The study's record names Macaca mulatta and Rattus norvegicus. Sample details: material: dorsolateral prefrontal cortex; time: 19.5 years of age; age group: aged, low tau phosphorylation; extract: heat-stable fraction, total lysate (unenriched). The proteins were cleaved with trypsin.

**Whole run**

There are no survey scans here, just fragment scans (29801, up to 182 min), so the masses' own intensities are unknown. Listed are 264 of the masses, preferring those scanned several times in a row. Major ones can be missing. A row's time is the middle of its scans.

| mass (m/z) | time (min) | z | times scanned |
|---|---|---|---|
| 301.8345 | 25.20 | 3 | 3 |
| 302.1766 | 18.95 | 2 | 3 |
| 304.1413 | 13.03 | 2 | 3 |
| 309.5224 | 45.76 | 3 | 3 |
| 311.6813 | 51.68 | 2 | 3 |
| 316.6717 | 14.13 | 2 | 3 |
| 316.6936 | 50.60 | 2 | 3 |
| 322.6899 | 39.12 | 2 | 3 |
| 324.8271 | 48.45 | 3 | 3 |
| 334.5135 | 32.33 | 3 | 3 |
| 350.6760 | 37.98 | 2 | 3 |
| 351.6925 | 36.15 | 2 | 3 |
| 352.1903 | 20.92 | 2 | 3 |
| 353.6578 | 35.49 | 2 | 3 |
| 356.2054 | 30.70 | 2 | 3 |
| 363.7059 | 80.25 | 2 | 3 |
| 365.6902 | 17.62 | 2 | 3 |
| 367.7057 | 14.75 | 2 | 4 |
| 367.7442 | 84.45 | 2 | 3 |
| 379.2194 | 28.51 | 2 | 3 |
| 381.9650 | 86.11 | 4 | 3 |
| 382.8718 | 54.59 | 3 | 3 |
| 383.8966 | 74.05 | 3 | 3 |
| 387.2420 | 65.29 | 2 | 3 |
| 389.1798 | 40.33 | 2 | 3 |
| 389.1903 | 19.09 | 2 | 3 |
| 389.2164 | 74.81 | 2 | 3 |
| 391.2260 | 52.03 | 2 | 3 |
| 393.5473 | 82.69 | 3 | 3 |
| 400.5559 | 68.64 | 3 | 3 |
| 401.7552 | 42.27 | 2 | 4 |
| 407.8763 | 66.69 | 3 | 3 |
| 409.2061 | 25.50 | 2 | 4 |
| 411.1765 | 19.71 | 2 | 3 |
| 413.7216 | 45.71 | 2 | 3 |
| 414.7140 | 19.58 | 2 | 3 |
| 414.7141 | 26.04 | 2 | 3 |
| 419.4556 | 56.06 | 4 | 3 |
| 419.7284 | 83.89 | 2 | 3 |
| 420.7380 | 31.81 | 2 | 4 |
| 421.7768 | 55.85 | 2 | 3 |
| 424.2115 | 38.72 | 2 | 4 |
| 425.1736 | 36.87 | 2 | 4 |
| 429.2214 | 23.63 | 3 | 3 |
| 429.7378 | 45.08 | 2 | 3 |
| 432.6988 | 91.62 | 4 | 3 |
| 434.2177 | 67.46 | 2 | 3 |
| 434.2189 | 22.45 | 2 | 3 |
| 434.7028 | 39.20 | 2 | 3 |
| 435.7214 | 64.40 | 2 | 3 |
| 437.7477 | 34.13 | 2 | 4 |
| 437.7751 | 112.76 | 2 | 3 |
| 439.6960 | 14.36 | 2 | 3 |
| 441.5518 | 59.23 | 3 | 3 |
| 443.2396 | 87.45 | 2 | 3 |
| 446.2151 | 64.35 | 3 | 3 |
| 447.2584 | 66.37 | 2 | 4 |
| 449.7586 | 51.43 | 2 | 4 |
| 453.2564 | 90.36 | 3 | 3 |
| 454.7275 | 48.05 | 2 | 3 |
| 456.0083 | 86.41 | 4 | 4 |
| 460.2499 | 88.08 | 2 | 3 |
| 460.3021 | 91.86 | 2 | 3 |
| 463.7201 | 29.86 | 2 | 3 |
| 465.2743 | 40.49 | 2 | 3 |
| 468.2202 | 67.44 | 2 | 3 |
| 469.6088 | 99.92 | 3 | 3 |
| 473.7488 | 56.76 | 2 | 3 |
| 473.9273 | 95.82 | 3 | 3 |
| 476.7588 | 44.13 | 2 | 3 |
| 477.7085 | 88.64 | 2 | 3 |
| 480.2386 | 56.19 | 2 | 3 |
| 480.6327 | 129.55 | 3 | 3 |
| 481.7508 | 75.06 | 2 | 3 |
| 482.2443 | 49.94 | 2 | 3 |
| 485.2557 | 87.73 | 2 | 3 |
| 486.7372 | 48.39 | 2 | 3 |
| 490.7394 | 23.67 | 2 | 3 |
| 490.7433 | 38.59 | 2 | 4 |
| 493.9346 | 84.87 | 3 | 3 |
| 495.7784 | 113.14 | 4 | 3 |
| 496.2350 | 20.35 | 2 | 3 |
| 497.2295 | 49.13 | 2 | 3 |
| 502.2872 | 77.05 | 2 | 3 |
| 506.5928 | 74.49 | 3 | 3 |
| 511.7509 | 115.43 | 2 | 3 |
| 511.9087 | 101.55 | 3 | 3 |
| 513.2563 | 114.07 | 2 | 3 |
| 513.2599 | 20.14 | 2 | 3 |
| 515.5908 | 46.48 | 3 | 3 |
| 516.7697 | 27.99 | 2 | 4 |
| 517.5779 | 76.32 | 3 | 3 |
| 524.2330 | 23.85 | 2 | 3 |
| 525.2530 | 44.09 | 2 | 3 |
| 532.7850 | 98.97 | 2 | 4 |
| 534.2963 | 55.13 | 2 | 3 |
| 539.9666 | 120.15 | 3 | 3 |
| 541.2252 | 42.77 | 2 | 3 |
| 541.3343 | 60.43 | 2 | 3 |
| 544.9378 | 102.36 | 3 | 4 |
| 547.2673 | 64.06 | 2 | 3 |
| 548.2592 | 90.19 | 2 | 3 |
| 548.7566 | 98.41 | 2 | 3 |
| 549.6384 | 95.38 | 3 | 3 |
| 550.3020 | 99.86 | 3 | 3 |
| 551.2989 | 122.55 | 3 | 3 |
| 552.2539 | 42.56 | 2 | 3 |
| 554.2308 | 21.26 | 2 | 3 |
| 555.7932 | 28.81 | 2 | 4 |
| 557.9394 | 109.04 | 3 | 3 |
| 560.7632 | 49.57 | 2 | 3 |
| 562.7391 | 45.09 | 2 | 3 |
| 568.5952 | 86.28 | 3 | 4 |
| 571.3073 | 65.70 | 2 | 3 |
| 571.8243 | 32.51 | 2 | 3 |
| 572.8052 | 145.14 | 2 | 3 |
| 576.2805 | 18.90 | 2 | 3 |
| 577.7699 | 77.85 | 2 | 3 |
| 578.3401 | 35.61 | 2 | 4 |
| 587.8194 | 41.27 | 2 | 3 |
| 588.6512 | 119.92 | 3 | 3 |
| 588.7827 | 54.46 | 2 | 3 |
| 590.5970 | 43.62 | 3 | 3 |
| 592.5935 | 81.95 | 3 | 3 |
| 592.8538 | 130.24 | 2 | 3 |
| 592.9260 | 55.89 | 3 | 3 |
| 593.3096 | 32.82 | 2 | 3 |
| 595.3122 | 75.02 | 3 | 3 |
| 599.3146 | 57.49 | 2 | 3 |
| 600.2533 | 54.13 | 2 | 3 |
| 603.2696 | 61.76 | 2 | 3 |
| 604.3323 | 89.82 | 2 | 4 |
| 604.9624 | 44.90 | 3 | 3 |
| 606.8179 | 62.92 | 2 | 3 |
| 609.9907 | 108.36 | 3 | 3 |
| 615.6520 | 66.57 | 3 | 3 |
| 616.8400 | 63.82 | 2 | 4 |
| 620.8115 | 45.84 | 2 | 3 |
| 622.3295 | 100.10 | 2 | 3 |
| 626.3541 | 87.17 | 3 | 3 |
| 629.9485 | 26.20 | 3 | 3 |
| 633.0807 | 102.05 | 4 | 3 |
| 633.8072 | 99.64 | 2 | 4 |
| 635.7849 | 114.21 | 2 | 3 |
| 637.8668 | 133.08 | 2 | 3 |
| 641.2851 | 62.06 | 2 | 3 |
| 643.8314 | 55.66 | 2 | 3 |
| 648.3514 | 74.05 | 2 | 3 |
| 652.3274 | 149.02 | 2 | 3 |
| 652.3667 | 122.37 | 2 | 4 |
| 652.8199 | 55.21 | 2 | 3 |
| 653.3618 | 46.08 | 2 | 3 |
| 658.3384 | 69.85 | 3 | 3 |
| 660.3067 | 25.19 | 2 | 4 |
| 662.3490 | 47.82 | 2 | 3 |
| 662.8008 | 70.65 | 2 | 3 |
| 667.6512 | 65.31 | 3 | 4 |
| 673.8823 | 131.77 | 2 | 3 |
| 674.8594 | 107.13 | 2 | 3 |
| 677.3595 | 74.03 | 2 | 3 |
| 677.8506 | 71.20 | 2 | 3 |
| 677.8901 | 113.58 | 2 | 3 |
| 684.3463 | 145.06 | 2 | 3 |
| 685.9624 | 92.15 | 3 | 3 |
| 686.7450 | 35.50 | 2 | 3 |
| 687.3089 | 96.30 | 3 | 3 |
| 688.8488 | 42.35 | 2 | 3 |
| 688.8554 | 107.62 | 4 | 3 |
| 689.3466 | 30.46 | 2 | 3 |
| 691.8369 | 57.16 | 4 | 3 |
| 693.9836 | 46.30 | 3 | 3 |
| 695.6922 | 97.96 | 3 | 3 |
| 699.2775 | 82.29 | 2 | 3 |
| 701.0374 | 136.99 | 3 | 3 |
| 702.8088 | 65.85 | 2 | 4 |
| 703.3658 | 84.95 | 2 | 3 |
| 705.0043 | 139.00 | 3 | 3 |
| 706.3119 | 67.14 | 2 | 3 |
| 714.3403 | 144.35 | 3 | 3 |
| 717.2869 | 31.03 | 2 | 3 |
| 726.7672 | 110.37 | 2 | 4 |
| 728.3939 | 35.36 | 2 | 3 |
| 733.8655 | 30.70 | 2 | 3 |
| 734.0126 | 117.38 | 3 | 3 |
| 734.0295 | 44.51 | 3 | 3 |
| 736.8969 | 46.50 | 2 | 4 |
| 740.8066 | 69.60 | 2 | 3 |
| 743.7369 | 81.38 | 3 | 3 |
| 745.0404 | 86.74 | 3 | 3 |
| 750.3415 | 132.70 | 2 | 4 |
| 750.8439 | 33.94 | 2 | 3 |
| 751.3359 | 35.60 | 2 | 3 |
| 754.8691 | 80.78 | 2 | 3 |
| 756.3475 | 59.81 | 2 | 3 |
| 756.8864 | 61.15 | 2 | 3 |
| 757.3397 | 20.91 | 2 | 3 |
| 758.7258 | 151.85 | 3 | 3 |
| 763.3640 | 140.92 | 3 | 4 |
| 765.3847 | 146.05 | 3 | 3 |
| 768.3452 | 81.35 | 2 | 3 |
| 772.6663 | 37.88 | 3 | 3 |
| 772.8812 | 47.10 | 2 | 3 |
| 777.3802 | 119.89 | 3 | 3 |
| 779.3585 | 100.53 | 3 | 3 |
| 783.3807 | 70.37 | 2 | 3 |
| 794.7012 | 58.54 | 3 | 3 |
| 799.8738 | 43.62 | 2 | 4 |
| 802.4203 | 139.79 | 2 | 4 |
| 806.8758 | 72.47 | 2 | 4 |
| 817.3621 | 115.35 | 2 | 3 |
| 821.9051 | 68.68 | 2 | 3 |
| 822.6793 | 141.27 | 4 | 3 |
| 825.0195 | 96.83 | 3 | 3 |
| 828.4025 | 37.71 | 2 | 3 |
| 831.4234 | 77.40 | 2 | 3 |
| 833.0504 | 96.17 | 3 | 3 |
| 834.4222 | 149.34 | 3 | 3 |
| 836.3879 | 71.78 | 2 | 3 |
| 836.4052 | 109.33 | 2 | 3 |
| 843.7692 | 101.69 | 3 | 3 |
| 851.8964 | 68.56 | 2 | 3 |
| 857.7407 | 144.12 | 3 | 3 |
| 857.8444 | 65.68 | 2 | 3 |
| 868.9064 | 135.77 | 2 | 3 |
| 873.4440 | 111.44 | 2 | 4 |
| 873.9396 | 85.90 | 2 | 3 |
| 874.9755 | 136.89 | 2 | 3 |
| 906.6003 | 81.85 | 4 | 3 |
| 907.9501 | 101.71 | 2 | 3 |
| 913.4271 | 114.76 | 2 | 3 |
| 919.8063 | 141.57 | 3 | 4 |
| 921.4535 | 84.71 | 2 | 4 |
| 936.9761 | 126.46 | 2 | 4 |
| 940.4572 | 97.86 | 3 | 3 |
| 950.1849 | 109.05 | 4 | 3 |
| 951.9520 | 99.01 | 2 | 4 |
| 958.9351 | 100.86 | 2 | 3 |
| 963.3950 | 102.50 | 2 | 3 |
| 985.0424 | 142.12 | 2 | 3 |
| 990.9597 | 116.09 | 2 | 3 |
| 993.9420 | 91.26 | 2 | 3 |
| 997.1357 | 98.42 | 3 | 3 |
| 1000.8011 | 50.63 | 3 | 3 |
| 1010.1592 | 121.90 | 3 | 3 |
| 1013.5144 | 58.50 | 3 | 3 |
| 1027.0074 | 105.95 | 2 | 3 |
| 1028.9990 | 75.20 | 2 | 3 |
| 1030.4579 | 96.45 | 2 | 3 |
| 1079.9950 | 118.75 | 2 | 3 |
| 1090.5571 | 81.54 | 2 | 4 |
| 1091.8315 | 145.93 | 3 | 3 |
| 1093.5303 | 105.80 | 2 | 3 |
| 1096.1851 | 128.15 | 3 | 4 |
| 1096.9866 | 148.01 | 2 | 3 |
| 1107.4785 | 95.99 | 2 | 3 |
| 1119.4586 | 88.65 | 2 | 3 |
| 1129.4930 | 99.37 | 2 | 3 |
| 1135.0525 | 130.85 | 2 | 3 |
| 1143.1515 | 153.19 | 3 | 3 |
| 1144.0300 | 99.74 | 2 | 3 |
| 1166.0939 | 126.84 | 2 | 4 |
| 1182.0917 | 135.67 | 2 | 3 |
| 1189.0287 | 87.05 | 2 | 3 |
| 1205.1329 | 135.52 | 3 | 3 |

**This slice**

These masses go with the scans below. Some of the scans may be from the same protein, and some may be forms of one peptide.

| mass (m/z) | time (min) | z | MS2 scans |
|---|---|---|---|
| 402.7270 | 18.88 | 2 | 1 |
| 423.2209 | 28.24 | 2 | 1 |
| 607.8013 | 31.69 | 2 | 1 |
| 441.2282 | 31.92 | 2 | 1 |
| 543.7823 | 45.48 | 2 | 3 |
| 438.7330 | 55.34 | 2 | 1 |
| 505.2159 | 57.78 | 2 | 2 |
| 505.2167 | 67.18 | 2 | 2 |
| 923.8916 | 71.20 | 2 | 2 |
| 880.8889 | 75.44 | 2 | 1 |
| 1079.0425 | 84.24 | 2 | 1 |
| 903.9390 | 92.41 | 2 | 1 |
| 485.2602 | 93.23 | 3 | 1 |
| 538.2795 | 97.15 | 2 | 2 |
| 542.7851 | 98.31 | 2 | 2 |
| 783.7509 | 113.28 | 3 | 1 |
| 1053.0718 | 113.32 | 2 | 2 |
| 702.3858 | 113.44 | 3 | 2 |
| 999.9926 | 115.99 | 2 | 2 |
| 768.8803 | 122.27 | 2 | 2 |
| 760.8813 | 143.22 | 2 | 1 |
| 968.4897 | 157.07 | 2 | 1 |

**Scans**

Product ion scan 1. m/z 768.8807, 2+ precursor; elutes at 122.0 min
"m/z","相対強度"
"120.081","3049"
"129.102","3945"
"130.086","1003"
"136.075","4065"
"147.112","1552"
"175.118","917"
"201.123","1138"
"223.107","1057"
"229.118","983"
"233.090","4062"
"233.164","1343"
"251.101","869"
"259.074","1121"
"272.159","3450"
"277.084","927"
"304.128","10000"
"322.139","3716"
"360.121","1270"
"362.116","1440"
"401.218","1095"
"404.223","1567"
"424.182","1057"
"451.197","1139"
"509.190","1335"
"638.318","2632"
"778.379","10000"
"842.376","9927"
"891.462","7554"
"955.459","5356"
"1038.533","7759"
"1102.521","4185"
Putative peptide: YSALFLGM[Oxidation]AYGATR (prob. 99%)
Protein: ATP synthase F(0) complex subunit e, mitochondrial (ATP5ME, A0A5F7ZD46)
Assigned peaks: 120.081 = imm(F), 136.075 = imm(Y), 175.118 = y1, 223.107 = a2, 233.090 = b2-18, 251.101 = b2, 272.159 = int. SAL, 304.128 = b3-18, 322.139 = b3, 404.223 = y4, 638.318 = y6, 778.379 = y8-64, 842.376 = y8, 891.462 = y9-64, 955.459 = y9, 1038.533 = y10-64, 1102.521 = y10

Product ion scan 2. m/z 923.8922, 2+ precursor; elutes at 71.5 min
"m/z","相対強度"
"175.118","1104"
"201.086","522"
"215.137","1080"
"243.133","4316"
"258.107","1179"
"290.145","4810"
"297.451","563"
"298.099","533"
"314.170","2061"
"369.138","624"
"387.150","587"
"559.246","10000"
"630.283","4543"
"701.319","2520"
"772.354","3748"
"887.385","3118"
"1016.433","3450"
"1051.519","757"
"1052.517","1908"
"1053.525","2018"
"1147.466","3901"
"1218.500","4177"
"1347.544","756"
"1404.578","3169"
Putative peptide: LEAEGEAMEDAAAPGDDR (prob. 99%)
Protein: NADH dehydrogenase [ubiquinone] flavoprotein 3, mitochondrial isoform a (NDUFV3, H9FUU3)
Assigned peaks: 175.118 = y1, 201.086 = int. EA, 215.137 = a2, 243.133 = b2, 258.107 = int. AEG, 290.145 = y2, 314.170 = b3, 387.150 = int. EAEG, 559.246 = y5, 630.283 = y6, 701.319 = y7, 772.354 = y8, 887.385 = y9, 1016.433 = y10, 1147.466 = y11, 1218.500 = y12, 1347.544 = y13, 1404.578 = y14

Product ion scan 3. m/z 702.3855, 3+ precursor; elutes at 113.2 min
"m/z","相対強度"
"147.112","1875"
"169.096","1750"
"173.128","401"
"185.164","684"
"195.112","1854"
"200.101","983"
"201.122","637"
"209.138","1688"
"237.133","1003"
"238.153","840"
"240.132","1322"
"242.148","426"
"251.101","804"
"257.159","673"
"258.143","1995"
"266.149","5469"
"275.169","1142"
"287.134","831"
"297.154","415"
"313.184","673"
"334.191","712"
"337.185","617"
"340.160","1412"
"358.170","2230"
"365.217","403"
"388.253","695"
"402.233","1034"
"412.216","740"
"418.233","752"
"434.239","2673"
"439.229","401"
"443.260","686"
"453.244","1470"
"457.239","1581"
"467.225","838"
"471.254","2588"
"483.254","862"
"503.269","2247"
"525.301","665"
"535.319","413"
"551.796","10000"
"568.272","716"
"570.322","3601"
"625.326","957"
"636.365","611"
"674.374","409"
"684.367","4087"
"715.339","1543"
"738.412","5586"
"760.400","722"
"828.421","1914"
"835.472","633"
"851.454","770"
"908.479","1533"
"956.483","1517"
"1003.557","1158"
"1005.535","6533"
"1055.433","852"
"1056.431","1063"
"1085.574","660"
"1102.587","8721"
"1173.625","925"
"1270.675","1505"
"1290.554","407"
Putative peptide: VSAQALPAPPAPPGSQTFLQK (prob. 99%)
Protein: WAS/WASL interacting protein family member 3 (WIPF3, A0A1D5RB54)
Assigned peaks: 147.112 = y1, 169.096 = b2-18, 195.112 = int. PP, 200.101 = int. AQ, 240.132 = b3-18, 242.148 = int. LQ, 257.159 = y2-18, 258.143 = b3, 266.149 = int. PAP, 275.169 = y2, 287.134 = int. SAQ, 313.184 = int. QAL, 337.185 = int. APPA, 358.170 = int. SAQA, 388.253 = y3, 434.239 = int. PAPPA, 439.229 = b5-18, 457.239 = b5, 467.225 = int. PPGSQ, 503.269 = y9^2, 535.319 = y4, 551.796 = y10^2, 568.272 = int. PPGSQT, 570.322 = b6, 636.365 = y5, 684.367 = y13^2, 738.412 = b8, 835.472 = b9, 851.454 = y7, 908.479 = y8, 1003.557 = b11, 1005.535 = y9, 1102.587 = y10, 1173.625 = y11, 1270.675 = y12

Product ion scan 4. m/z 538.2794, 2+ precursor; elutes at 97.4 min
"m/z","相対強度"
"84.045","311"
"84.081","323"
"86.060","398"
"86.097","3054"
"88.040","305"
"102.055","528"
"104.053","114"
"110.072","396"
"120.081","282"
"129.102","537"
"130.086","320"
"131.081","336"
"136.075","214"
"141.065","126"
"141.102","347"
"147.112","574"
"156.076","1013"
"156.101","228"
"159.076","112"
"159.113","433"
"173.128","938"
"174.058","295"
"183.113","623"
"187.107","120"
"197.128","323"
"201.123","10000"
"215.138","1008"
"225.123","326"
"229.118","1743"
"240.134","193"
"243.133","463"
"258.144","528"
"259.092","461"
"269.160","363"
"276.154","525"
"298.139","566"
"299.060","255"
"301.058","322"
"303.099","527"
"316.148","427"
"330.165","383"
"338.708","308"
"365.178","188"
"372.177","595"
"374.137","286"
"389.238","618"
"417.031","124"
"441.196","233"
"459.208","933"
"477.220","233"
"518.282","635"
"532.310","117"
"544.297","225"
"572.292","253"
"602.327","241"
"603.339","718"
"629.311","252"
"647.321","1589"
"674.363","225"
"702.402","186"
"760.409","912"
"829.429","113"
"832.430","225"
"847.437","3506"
Putative peptide: VELSEEELK (prob. 80%) or [Acetyl]-MEAVATAAAAK (prob. 15%)
Assigned peaks (first sequence): 84.045 = imm(E-18), 84.081 = imm(K-17), 86.097 = imm(L/I), 102.055 = imm(E), 129.102 = y1-18, 130.086 = y1-17, 147.112 = y1, 201.123 = a2, 215.138 = int. EL-28, 225.123 = int. EL-18, 229.118 = b2, 243.133 = int. EL, 259.092 = int. EE, 330.165 = int. ELS, 372.177 = int. EEL, 389.238 = y3, 459.208 = int. ELSE, 518.282 = y4, 629.311 = y5-18, 647.321 = y5, 829.429 = y7-18, 847.437 = y7

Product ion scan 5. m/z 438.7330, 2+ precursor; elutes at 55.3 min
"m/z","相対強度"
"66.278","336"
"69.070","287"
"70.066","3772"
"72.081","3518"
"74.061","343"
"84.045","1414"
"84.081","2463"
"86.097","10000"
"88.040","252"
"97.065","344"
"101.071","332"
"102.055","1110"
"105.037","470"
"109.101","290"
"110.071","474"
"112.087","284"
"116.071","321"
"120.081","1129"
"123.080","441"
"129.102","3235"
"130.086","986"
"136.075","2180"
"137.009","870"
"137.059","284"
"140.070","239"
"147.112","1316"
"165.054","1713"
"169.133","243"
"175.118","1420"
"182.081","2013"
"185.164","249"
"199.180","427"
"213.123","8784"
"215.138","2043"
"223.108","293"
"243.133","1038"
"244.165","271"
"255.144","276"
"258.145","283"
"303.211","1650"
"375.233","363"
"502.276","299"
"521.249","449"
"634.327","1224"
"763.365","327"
Putative peptide: not identified

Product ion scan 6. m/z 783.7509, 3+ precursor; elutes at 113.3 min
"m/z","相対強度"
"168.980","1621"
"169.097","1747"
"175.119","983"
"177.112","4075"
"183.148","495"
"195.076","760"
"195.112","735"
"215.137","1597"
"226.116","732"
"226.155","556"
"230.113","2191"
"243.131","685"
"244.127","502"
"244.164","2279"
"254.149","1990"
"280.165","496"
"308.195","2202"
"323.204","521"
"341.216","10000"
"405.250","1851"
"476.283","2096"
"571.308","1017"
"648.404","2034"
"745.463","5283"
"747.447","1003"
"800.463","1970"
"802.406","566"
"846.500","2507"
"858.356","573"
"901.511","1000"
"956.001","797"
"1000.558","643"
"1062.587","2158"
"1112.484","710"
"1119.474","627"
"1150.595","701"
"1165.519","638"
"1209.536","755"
Putative peptide: ASLPAPPLPGANNSSETPPPLPPK (prob. 90%)
Protein: WAS/WASL interacting protein family member 3 (WIPF3, A0A1D5RB54)
Assigned peaks: 169.097 = int. PA, 195.112 = int. PP, 226.116 = int. PGA, 226.155 = y2-18, 244.164 = y2, 254.149 = b3-18, 308.195 = int. PPL, 323.204 = y3-18, 341.216 = y3, 405.250 = int. PPLP, 476.283 = int. PAPPL, 648.404 = y6, 745.463 = y7, 747.447 = b8, 846.500 = y8, 901.511 = b10, 1062.587 = y10

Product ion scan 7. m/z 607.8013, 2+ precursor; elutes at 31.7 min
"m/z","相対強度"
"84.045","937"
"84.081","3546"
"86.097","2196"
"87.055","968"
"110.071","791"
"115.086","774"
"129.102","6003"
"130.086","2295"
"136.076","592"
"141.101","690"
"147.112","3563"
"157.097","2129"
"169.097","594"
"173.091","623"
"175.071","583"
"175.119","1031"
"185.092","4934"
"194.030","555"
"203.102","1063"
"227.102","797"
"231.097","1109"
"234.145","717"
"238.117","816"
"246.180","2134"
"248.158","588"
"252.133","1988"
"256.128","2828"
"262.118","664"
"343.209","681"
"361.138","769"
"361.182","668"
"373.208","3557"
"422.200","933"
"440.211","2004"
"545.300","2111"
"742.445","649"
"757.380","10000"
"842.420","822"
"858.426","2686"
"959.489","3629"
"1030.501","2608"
Putative peptide: SPATTPDTTPAR (prob. 99%)
Protein: Ankyrin-3 (EGK_19834, G7N2F0)
Assigned peaks: 141.101 = int. PA-28, 157.097 = a2, 169.097 = int. PA, 173.091 = int. AT, 175.119 = y1, 185.092 = b2, 203.102 = int. TT, 238.117 = b3-18, 256.128 = b3, 343.209 = y3, 440.211 = b5-18, 545.300 = y5, 757.380 = y7, 858.426 = y8, 959.489 = y9, 1030.501 = y10

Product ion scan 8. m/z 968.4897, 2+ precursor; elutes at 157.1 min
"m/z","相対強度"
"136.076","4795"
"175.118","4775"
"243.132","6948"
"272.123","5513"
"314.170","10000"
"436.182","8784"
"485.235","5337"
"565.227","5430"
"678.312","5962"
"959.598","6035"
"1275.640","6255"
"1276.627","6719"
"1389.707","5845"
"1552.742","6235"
Putative peptide: LEAAYLDLQQILEC[Carbamidomethyl]EK (prob. 90%)
Protein: Tubulin-specific chaperone A (TBCA, H9EXE9)
Assigned peaks: 136.076 = imm(Y), 243.132 = b2, 272.123 = int. EAA, 314.170 = b3, 436.182 = y3, 485.235 = int. DLQQ, 565.227 = y4, 678.312 = y5, 1275.640 = y10

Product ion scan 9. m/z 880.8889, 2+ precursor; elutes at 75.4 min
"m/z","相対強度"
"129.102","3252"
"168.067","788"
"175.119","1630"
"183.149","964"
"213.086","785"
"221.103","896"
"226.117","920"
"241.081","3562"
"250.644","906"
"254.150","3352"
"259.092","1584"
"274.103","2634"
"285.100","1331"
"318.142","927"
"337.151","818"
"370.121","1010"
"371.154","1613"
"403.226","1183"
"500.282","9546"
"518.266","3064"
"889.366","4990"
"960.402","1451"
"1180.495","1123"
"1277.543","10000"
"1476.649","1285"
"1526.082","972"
Putative peptide: SADPLPGYAPSEGGDGDR (prob. 90%)
Protein: Brain enriched guanylate kinase associated (BEGAIN, A0A5F8A5D5)
Assigned peaks: 175.119 = y1, 274.103 = b3, 318.142 = int. PGY, 371.154 = b4, 889.366 = y9, 960.402 = y10, 1180.495 = y12, 1277.543 = y13

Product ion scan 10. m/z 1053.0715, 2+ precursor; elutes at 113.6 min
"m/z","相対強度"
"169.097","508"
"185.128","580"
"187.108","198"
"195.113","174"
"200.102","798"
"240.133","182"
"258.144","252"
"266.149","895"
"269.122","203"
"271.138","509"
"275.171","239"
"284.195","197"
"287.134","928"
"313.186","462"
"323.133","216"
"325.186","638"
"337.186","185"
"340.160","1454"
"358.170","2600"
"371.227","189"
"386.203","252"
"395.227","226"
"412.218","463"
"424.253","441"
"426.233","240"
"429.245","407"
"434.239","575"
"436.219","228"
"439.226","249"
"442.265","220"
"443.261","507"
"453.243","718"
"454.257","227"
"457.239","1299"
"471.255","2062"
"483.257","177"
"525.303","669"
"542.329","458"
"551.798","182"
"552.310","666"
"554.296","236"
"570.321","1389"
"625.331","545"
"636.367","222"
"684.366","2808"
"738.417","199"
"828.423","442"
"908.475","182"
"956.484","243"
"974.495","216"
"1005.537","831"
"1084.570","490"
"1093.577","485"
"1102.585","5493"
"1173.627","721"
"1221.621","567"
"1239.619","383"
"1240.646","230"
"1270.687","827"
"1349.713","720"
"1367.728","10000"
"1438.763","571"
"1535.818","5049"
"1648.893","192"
The same neutral mass as scan 3, at another charge and at about the same time. Shared peaks include that scan's y5, y8, y9, y10, y10^2, y11, y12 and y13^2.
Putative peptide: VSAQALPAPPAPPGSQTFLQK (prob. 99%)
Protein: WAS/WASL interacting protein family member 3 (WIPF3, A0A1D5RB54)
Assigned peaks: 169.097 = b2-18, 185.128 = int. AL, 187.108 = b2, 195.113 = int. PP, 200.102 = int. AQ, 240.133 = b3-18, 258.144 = b3, 266.149 = int. PAP, 269.122 = int. SAQ-18, 271.138 = int. AQA, 275.171 = y2, 287.134 = int. SAQ, 313.186 = int. QAL, 337.186 = int. APPA, 358.170 = int. SAQA, 371.227 = y3-17, 386.203 = b4, 429.245 = a5, 434.239 = int. PAPPA, 439.226 = b5-18, 457.239 = b5, 542.329 = a6, 551.798 = y10^2, 552.310 = b6-18, 570.321 = b6, 636.367 = y5, 684.366 = y13^2, 738.417 = b8, 908.475 = y8, 1005.537 = y9, 1084.570 = y10-18, 1102.585 = y10, 1173.627 = y11, 1270.687 = y12, 1349.713 = y13-18, 1367.728 = y13, 1438.763 = y14, 1535.818 = y15, 1648.893 = y16

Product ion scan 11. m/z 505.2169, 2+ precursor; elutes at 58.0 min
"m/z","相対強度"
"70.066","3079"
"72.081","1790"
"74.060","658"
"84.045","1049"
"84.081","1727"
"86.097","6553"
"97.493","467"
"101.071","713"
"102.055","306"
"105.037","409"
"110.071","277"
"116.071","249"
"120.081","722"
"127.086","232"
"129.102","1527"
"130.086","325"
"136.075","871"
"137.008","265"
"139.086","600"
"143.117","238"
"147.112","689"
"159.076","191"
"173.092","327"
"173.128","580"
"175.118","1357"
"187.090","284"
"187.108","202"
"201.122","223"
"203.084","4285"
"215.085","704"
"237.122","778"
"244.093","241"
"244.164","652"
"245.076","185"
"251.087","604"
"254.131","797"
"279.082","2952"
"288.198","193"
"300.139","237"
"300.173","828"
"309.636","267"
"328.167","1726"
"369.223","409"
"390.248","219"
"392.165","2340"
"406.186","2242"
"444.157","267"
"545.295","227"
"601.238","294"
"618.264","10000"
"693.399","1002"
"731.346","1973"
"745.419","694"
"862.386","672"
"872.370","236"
Putative peptide: M[Oxidation]MIPDCQR (prob. 98%)
Protein: Tubulin-specific chaperone A (TBCA, H9EXE9)
Assigned peaks: 70.066 = imm(P), 84.045 = imm(Q-17), 86.097 = imm(L/I), 101.071 = imm(Q), 175.118 = y1, 215.085 = b2-64, 251.087 = a2, 279.082 = b2, 309.636 = y5^2, 328.167 = b3-64, 392.165 = b3, 406.186 = y3, 601.238 = y5-17, 618.264 = y5, 731.346 = y6, 862.386 = y7

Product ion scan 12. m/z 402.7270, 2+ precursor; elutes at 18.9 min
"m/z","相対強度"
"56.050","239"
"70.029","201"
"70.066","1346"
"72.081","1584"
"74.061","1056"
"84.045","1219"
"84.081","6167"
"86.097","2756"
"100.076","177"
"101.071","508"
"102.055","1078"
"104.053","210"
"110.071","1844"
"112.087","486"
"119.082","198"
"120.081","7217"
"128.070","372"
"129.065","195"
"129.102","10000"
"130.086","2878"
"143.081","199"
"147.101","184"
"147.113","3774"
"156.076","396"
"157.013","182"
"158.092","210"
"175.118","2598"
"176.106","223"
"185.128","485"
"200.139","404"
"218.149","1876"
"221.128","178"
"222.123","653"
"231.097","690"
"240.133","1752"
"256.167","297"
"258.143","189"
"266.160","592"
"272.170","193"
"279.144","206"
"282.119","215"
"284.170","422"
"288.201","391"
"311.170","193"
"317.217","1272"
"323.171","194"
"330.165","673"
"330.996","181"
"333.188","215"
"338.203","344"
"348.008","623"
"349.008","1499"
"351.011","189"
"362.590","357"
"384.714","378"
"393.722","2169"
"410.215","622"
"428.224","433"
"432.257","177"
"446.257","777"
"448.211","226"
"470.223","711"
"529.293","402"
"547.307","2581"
Putative peptide: no reliable match

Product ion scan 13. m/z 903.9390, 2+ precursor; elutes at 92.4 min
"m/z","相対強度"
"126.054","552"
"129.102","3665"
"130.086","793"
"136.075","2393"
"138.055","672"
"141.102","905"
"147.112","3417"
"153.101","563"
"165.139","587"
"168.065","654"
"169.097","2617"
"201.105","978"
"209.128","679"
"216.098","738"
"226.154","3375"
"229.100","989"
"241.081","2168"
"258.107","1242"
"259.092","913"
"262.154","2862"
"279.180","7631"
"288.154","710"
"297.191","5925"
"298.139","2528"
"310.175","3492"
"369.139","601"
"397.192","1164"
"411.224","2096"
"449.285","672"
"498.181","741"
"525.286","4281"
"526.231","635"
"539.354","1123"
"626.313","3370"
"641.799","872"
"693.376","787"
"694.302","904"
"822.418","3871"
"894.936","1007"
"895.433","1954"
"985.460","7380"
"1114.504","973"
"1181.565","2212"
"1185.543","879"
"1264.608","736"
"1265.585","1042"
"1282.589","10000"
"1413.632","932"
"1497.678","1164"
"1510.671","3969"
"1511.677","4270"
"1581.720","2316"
Putative peptide: KPAPMPAEPFDNTTYK (prob. 98%)
Protein: a variant or close relative of NADH dehydrogenase [ubiquinone] flavoprotein 3, mitochondrial isoform a (NDUFV3, H9FUU3)
Assigned peaks: 129.102 = y1-18, 130.086 = y1-17, 136.075 = imm(Y), 141.102 = int. PA-28, 147.112 = y1, 169.097 = int. PA, 201.105 = int. PM-28, 209.128 = b2-17, 216.098 = int. NT, 226.154 = b2, 229.100 = int. PM, 279.180 = b3-18, 297.191 = b3, 298.139 = int. PAE, 310.175 = y2, 397.192 = int. PAPM, 411.224 = y3, 525.286 = b5, 526.231 = int. PMPAE, 626.313 = y5, 641.799 = y11^2, 693.376 = b7, 822.418 = b8, 894.936 = precursor-18^2, 895.433 = precursor-17^2, 985.460 = y8, 1114.504 = y9, 1181.565 = b11, 1185.543 = y10, 1282.589 = y11, 1413.632 = y12, 1510.671 = y13, 1511.677 = y13 isotope, 1581.720 = y14

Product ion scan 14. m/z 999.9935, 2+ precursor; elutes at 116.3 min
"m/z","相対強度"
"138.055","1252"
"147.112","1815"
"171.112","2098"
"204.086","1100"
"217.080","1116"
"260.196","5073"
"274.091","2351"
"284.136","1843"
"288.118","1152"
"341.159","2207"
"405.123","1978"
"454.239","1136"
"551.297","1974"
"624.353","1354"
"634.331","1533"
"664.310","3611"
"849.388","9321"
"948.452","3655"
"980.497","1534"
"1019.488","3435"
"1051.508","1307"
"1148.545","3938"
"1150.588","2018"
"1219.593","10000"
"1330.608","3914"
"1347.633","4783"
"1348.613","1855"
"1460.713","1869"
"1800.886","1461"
Putative peptide: TPGPWLQAEAVGQSSDDIK (prob. 99%)
Protein: WAS/WASL interacting protein family member 3 (WIPF3, A0A1D5RB54)
Assigned peaks: 147.112 = y1, 171.112 = a2, 260.196 = y2, 284.136 = int. PW, 341.159 = int. GPW, 405.123 = int. SSDD, 551.297 = int. PGPWL, 634.331 = b6-18, 664.310 = y6, 849.388 = y8, 948.452 = y9, 980.497 = b9, 1019.488 = y10, 1051.508 = b10, 1148.545 = y11, 1150.588 = b11, 1219.593 = y12, 1330.608 = y13-17, 1347.633 = y13, 1460.713 = y14, 1800.886 = y17

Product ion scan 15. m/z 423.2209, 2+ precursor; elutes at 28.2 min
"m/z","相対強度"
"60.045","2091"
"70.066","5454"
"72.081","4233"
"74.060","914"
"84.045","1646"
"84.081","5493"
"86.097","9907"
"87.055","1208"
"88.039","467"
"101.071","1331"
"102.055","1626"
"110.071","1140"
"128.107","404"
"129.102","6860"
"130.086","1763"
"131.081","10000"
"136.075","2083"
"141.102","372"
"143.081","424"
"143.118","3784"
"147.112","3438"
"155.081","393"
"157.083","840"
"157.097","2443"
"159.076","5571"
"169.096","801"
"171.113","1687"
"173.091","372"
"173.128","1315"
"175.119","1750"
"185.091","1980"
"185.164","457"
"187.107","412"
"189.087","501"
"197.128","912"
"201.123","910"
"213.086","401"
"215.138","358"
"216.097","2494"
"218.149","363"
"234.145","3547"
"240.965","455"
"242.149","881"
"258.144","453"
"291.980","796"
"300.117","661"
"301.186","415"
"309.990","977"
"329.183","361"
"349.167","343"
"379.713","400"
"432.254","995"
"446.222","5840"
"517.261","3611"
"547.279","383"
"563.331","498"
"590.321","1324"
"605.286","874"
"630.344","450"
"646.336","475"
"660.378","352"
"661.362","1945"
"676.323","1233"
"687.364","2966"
Putative peptide: SAGLAPDSK (prob. 99%)
Protein: Adenosine 5'-monophosphoramidase HINT3 (HINT3, A0A1D5QWF7)
Assigned peaks: 60.045 = a1, 70.066 = imm(P), 84.081 = imm(K-17), 86.097 = imm(L/I), 88.039 = imm(D), 129.102 = y1-18, 130.086 = y1-17, 131.081 = a2, 141.102 = int. AP-28, 143.118 = int. GL-28, 147.112 = y1, 159.076 = b2, 169.096 = int. AP, 171.113 = int. GL, 185.091 = int. PD-28, 213.086 = int. PD, 216.097 = b3, 234.145 = y2, 242.149 = int. AGL, 300.117 = int. PDS, 301.186 = a4, 329.183 = b4, 349.167 = y3, 446.222 = y4, 517.261 = y5, 630.344 = y6, 687.364 = y7

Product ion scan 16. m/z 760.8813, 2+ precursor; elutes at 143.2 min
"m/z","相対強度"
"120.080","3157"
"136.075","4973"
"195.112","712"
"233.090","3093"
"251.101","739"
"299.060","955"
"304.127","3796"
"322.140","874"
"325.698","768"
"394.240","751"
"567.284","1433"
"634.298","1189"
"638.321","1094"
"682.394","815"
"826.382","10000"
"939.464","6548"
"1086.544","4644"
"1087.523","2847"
Compared with scan 1, the neutral mass is about 16.00 Da lighter. The peaks in common include scan 1's b2, b3 and y6. Shifted by that mass: scan 1's y8 to 826.382, y9 to 939.464.
Putative peptide: YSALFLGMAYGATR (prob. 99%)
Protein: ATP synthase F(0) complex subunit e, mitochondrial (ATP5ME, A0A5F7ZD46)
Assigned peaks: 120.080 = imm(F), 136.075 = imm(Y), 233.090 = b2-18, 251.101 = b2, 304.127 = b3-18, 322.140 = b3, 567.284 = y5, 638.321 = y6, 826.382 = y8, 939.464 = y9

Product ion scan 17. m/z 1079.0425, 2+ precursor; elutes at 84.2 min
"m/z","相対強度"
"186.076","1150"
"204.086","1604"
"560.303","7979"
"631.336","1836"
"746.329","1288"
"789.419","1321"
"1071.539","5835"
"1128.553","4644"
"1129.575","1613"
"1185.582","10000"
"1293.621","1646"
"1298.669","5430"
Putative peptide: ISASGSENLLGGPGGASAAPTAGSK (prob. 90%)
Protein: Inner nuclear membrane protein Man1 (LEMD3, F7CQM6)
Assigned peaks: 560.303 = y6, 631.336 = y7, 746.329 = b8, 1071.539 = y13, 1128.553 = y14, 1185.582 = y15, 1298.669 = y16

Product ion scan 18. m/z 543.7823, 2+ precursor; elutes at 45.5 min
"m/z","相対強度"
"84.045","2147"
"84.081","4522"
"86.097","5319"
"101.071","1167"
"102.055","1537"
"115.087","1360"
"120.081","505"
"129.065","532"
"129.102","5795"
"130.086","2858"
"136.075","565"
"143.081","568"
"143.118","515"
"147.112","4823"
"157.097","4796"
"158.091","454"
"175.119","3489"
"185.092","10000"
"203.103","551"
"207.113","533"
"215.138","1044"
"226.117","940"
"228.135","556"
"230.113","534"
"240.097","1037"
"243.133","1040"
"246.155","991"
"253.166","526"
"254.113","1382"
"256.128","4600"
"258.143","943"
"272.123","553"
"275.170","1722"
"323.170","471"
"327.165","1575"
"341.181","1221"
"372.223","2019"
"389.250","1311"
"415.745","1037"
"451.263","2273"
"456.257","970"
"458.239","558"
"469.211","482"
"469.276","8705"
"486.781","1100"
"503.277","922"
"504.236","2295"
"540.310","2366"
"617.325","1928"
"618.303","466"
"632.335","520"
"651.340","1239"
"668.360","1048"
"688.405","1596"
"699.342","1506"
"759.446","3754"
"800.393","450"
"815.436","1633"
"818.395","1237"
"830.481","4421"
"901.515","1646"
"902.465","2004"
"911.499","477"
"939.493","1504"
Putative peptide: SPSFQAPPQK (prob. 99%)
Protein: WAS/WASL interacting protein family member 3 (WIPF3, A0A1D5RB54)
Assigned peaks: 84.045 = imm(Q-17), 84.081 = imm(K-17), 101.071 = imm(Q), 120.081 = imm(F), 129.102 = y1-18, 130.086 = y1-17, 147.112 = y1, 157.097 = a2, 185.092 = b2, 254.113 = b3-18, 258.143 = y2-17, 272.123 = b3, 275.170 = y2, 323.170 = int. PPQ, 372.223 = y3, 451.263 = y4-18, 469.276 = y4, 540.310 = y5, 651.340 = y6-17, 815.436 = y7, 902.465 = y8

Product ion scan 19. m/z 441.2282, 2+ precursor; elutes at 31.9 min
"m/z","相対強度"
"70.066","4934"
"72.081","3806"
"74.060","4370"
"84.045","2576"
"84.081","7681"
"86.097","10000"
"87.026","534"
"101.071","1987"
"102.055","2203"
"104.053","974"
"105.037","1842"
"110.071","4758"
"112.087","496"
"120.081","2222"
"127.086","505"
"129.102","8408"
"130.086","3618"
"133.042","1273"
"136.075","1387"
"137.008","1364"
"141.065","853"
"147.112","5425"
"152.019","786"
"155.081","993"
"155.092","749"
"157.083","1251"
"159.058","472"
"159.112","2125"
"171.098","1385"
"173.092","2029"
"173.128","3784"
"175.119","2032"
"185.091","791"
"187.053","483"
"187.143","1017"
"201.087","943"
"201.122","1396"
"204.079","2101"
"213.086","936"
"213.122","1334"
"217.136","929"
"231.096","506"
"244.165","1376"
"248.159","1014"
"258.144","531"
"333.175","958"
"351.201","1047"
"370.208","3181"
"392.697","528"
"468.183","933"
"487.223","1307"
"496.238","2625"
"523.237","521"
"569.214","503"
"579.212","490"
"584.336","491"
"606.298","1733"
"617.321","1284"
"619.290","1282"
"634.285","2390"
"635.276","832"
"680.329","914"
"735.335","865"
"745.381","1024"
Putative peptide: unidentified

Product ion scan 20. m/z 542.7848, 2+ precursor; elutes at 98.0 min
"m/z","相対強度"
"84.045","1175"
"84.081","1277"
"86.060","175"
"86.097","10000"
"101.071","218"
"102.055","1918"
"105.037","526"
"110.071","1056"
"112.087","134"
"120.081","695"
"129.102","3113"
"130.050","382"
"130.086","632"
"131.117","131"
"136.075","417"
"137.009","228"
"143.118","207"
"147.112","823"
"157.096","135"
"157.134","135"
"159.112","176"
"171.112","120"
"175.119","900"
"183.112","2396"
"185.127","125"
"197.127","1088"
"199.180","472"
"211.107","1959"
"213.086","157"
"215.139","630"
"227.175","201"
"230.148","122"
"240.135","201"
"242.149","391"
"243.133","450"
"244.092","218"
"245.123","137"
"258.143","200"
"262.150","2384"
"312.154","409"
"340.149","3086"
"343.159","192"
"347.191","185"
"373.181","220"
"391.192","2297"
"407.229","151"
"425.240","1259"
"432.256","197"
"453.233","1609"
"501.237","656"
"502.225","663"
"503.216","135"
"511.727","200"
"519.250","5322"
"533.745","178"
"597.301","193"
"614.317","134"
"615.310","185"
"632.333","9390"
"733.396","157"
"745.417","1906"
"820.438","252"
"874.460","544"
Putative peptide: [Gln->pyro-Glu]-QVEILQESR (prob. 99%)
Protein: Tubulin-specific chaperone A (TBCA, H9EXE9)
Assigned peaks: 84.045 = a1, 86.097 = imm(L/I), 101.071 = imm(Q), 102.055 = imm(E), 112.087 = imm(R-17), 175.119 = y1, 183.112 = a2, 199.180 = int. IL-28, 211.107 = b2, 215.139 = int. EI-28, 227.175 = int. IL, 242.149 = int. LQ, 243.133 = int. EI, 245.123 = y2-17, 262.150 = y2, 312.154 = a3, 340.149 = b3, 373.181 = y3-18, 391.192 = y3, 425.240 = a4, 453.233 = b4, 501.237 = y4-18, 502.225 = y4-17, 519.250 = y4, 615.310 = y5-17, 632.333 = y5, 745.417 = y6, 874.460 = y7

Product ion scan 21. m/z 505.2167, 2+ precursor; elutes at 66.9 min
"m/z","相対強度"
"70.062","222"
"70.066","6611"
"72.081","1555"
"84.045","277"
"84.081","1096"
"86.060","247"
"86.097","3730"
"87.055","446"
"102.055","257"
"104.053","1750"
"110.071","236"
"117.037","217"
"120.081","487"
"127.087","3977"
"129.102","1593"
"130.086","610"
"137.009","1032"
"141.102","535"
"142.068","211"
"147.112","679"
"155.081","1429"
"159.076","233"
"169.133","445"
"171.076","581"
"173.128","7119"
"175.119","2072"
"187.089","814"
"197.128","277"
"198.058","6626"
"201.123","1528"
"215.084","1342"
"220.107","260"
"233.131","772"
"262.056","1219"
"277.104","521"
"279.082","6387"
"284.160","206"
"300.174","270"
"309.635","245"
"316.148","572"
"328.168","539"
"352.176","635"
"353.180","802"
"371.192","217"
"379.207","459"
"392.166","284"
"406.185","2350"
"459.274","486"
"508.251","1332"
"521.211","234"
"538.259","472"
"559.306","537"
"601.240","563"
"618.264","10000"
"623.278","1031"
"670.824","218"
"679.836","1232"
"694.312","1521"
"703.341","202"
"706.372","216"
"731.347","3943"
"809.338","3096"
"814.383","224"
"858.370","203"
Same precursor as scan 11, but 9 min later. A modification may sit on another residue here, which would move the fragments between the two sites. Recurring here: scan 11's b2, b3, y1, y3, y5, y5^2 and y6.
Putative peptide: MM[Oxidation]IPDCQR (prob. 80%) or M[Oxidation]MIPDCQR (prob. 15%)
Protein: Tubulin-specific chaperone A (TBCA, H9EXE9)
Assigned peaks (first sequence): 70.066 = imm(P), 84.045 = imm(Q-17), 86.097 = imm(L/I), 104.053 = imm(M), 175.119 = y1, 215.084 = b2-64, 279.082 = b2, 309.635 = y5^2, 328.168 = b3-64, 392.166 = b3, 406.185 = y3, 521.211 = y4, 601.240 = y5-17, 618.264 = y5, 731.347 = y6, 814.383 = y7-64

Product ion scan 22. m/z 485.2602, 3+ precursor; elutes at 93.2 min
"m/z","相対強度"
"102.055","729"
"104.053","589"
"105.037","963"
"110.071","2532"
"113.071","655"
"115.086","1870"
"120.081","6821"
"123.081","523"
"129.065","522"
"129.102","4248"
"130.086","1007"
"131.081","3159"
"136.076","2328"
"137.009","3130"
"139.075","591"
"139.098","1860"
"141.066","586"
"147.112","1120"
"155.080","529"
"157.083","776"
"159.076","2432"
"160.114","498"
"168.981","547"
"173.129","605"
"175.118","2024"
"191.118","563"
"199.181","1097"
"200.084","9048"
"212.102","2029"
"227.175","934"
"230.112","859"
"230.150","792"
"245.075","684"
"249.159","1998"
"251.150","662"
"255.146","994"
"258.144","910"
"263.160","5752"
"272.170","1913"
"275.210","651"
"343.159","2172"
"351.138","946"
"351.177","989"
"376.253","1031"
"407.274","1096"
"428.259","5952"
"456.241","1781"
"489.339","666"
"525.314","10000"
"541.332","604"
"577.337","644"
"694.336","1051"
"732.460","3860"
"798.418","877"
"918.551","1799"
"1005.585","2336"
Putative peptide: ILNDLSSDAPGVPR (prob. 99%)
Protein: Cyclic AMP-responsive element-binding protein 1 isoform B (CREB1, F7AUB4)
Assigned peaks: 175.118 = y1, 199.181 = a2, 227.175 = b2, 255.146 = y2-17, 263.160 = y5^2, 272.170 = y2, 343.159 = int. LND, 428.259 = y4, 456.241 = b4, 525.314 = y5, 798.418 = y8
Likely co-fragmented peptide: ASAAFSSVGSVITKK, 3+, precursor 484.94. Ions: 147.112 = y1, 159.076 = b2, 230.112 = b3, 376.253 = y3, 489.339 = y4, 732.460 = y7, 1005.585 = y10

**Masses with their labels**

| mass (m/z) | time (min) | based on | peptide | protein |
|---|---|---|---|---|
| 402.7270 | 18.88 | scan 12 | no label | - |
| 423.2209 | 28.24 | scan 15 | SAGLAPDSK | HINT3 |
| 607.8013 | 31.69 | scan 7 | SPATTPDTTPAR | Ankyrin-3 (G7N2F0) |
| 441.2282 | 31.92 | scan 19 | no label | - |
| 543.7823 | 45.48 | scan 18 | SPSFQAPPQK | WIPF3 |
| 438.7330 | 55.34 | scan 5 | no label | - |
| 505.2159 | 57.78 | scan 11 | M[Oxidation]MIPDCQR | TBCA |
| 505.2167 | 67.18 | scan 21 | MM[Oxidation]IPDCQR (site uncertain) | TBCA |
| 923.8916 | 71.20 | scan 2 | LEAEGEAMEDAAAPGDDR | NDUFV3 |
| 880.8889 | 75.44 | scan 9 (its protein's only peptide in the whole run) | SADPLPGYAPSEGGDGDR | BEGAIN (rests on one peptide) |
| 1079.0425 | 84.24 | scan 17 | ISASGSENLLGGPGGASAAPTAGSK | LEMD3 |
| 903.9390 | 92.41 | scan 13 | KPAPMPAEPFDNTTYK | a variant or close relative of NDUFV3 |
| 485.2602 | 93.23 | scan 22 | ILNDLSSDAPGVPR | CREB1 |
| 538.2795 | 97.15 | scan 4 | VELSEEELK (uncertain) | - |
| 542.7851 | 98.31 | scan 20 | [Gln->pyro-Glu]-QVEILQESR | TBCA |
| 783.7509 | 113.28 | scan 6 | ASLPAPPLPGANNSSETPPPLPPK | WIPF3 |
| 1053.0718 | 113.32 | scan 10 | VSAQALPAPPAPPGSQTFLQK | WIPF3 |
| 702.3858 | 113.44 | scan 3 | VSAQALPAPPAPPGSQTFLQK | WIPF3 |
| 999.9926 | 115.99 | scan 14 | TPGPWLQAEAVGQSSDDIK | WIPF3 |
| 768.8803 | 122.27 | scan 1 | YSALFLGM[Oxidation]AYGATR | ATP5ME |
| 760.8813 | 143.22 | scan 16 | YSALFLGMAYGATR | ATP5ME |
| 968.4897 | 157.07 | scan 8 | LEAAYLDLQQILEC[Carbamidomethyl]EK | TBCA |

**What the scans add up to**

- Scans 2 and 13: 2 peptides of NADH dehydrogenase [ubiquinone] flavoprotein 3, mitochondrial isoform a (NDUFV3, H9FUU3) or of its close relatives.
- Scans 3, 6, 10, 14 and 18: 4 peptides of WAS/WASL interacting protein family member 3 (WIPF3, A0A1D5RB54). These scans cover residues 306-360 and 453-471 of its 483 residues.
- Scans 8, 11, 20 and 21: 3 peptides of Tubulin-specific chaperone A (TBCA, H9EXE9). These scans cover residues 53-69 and 71-86 of its 108 residues.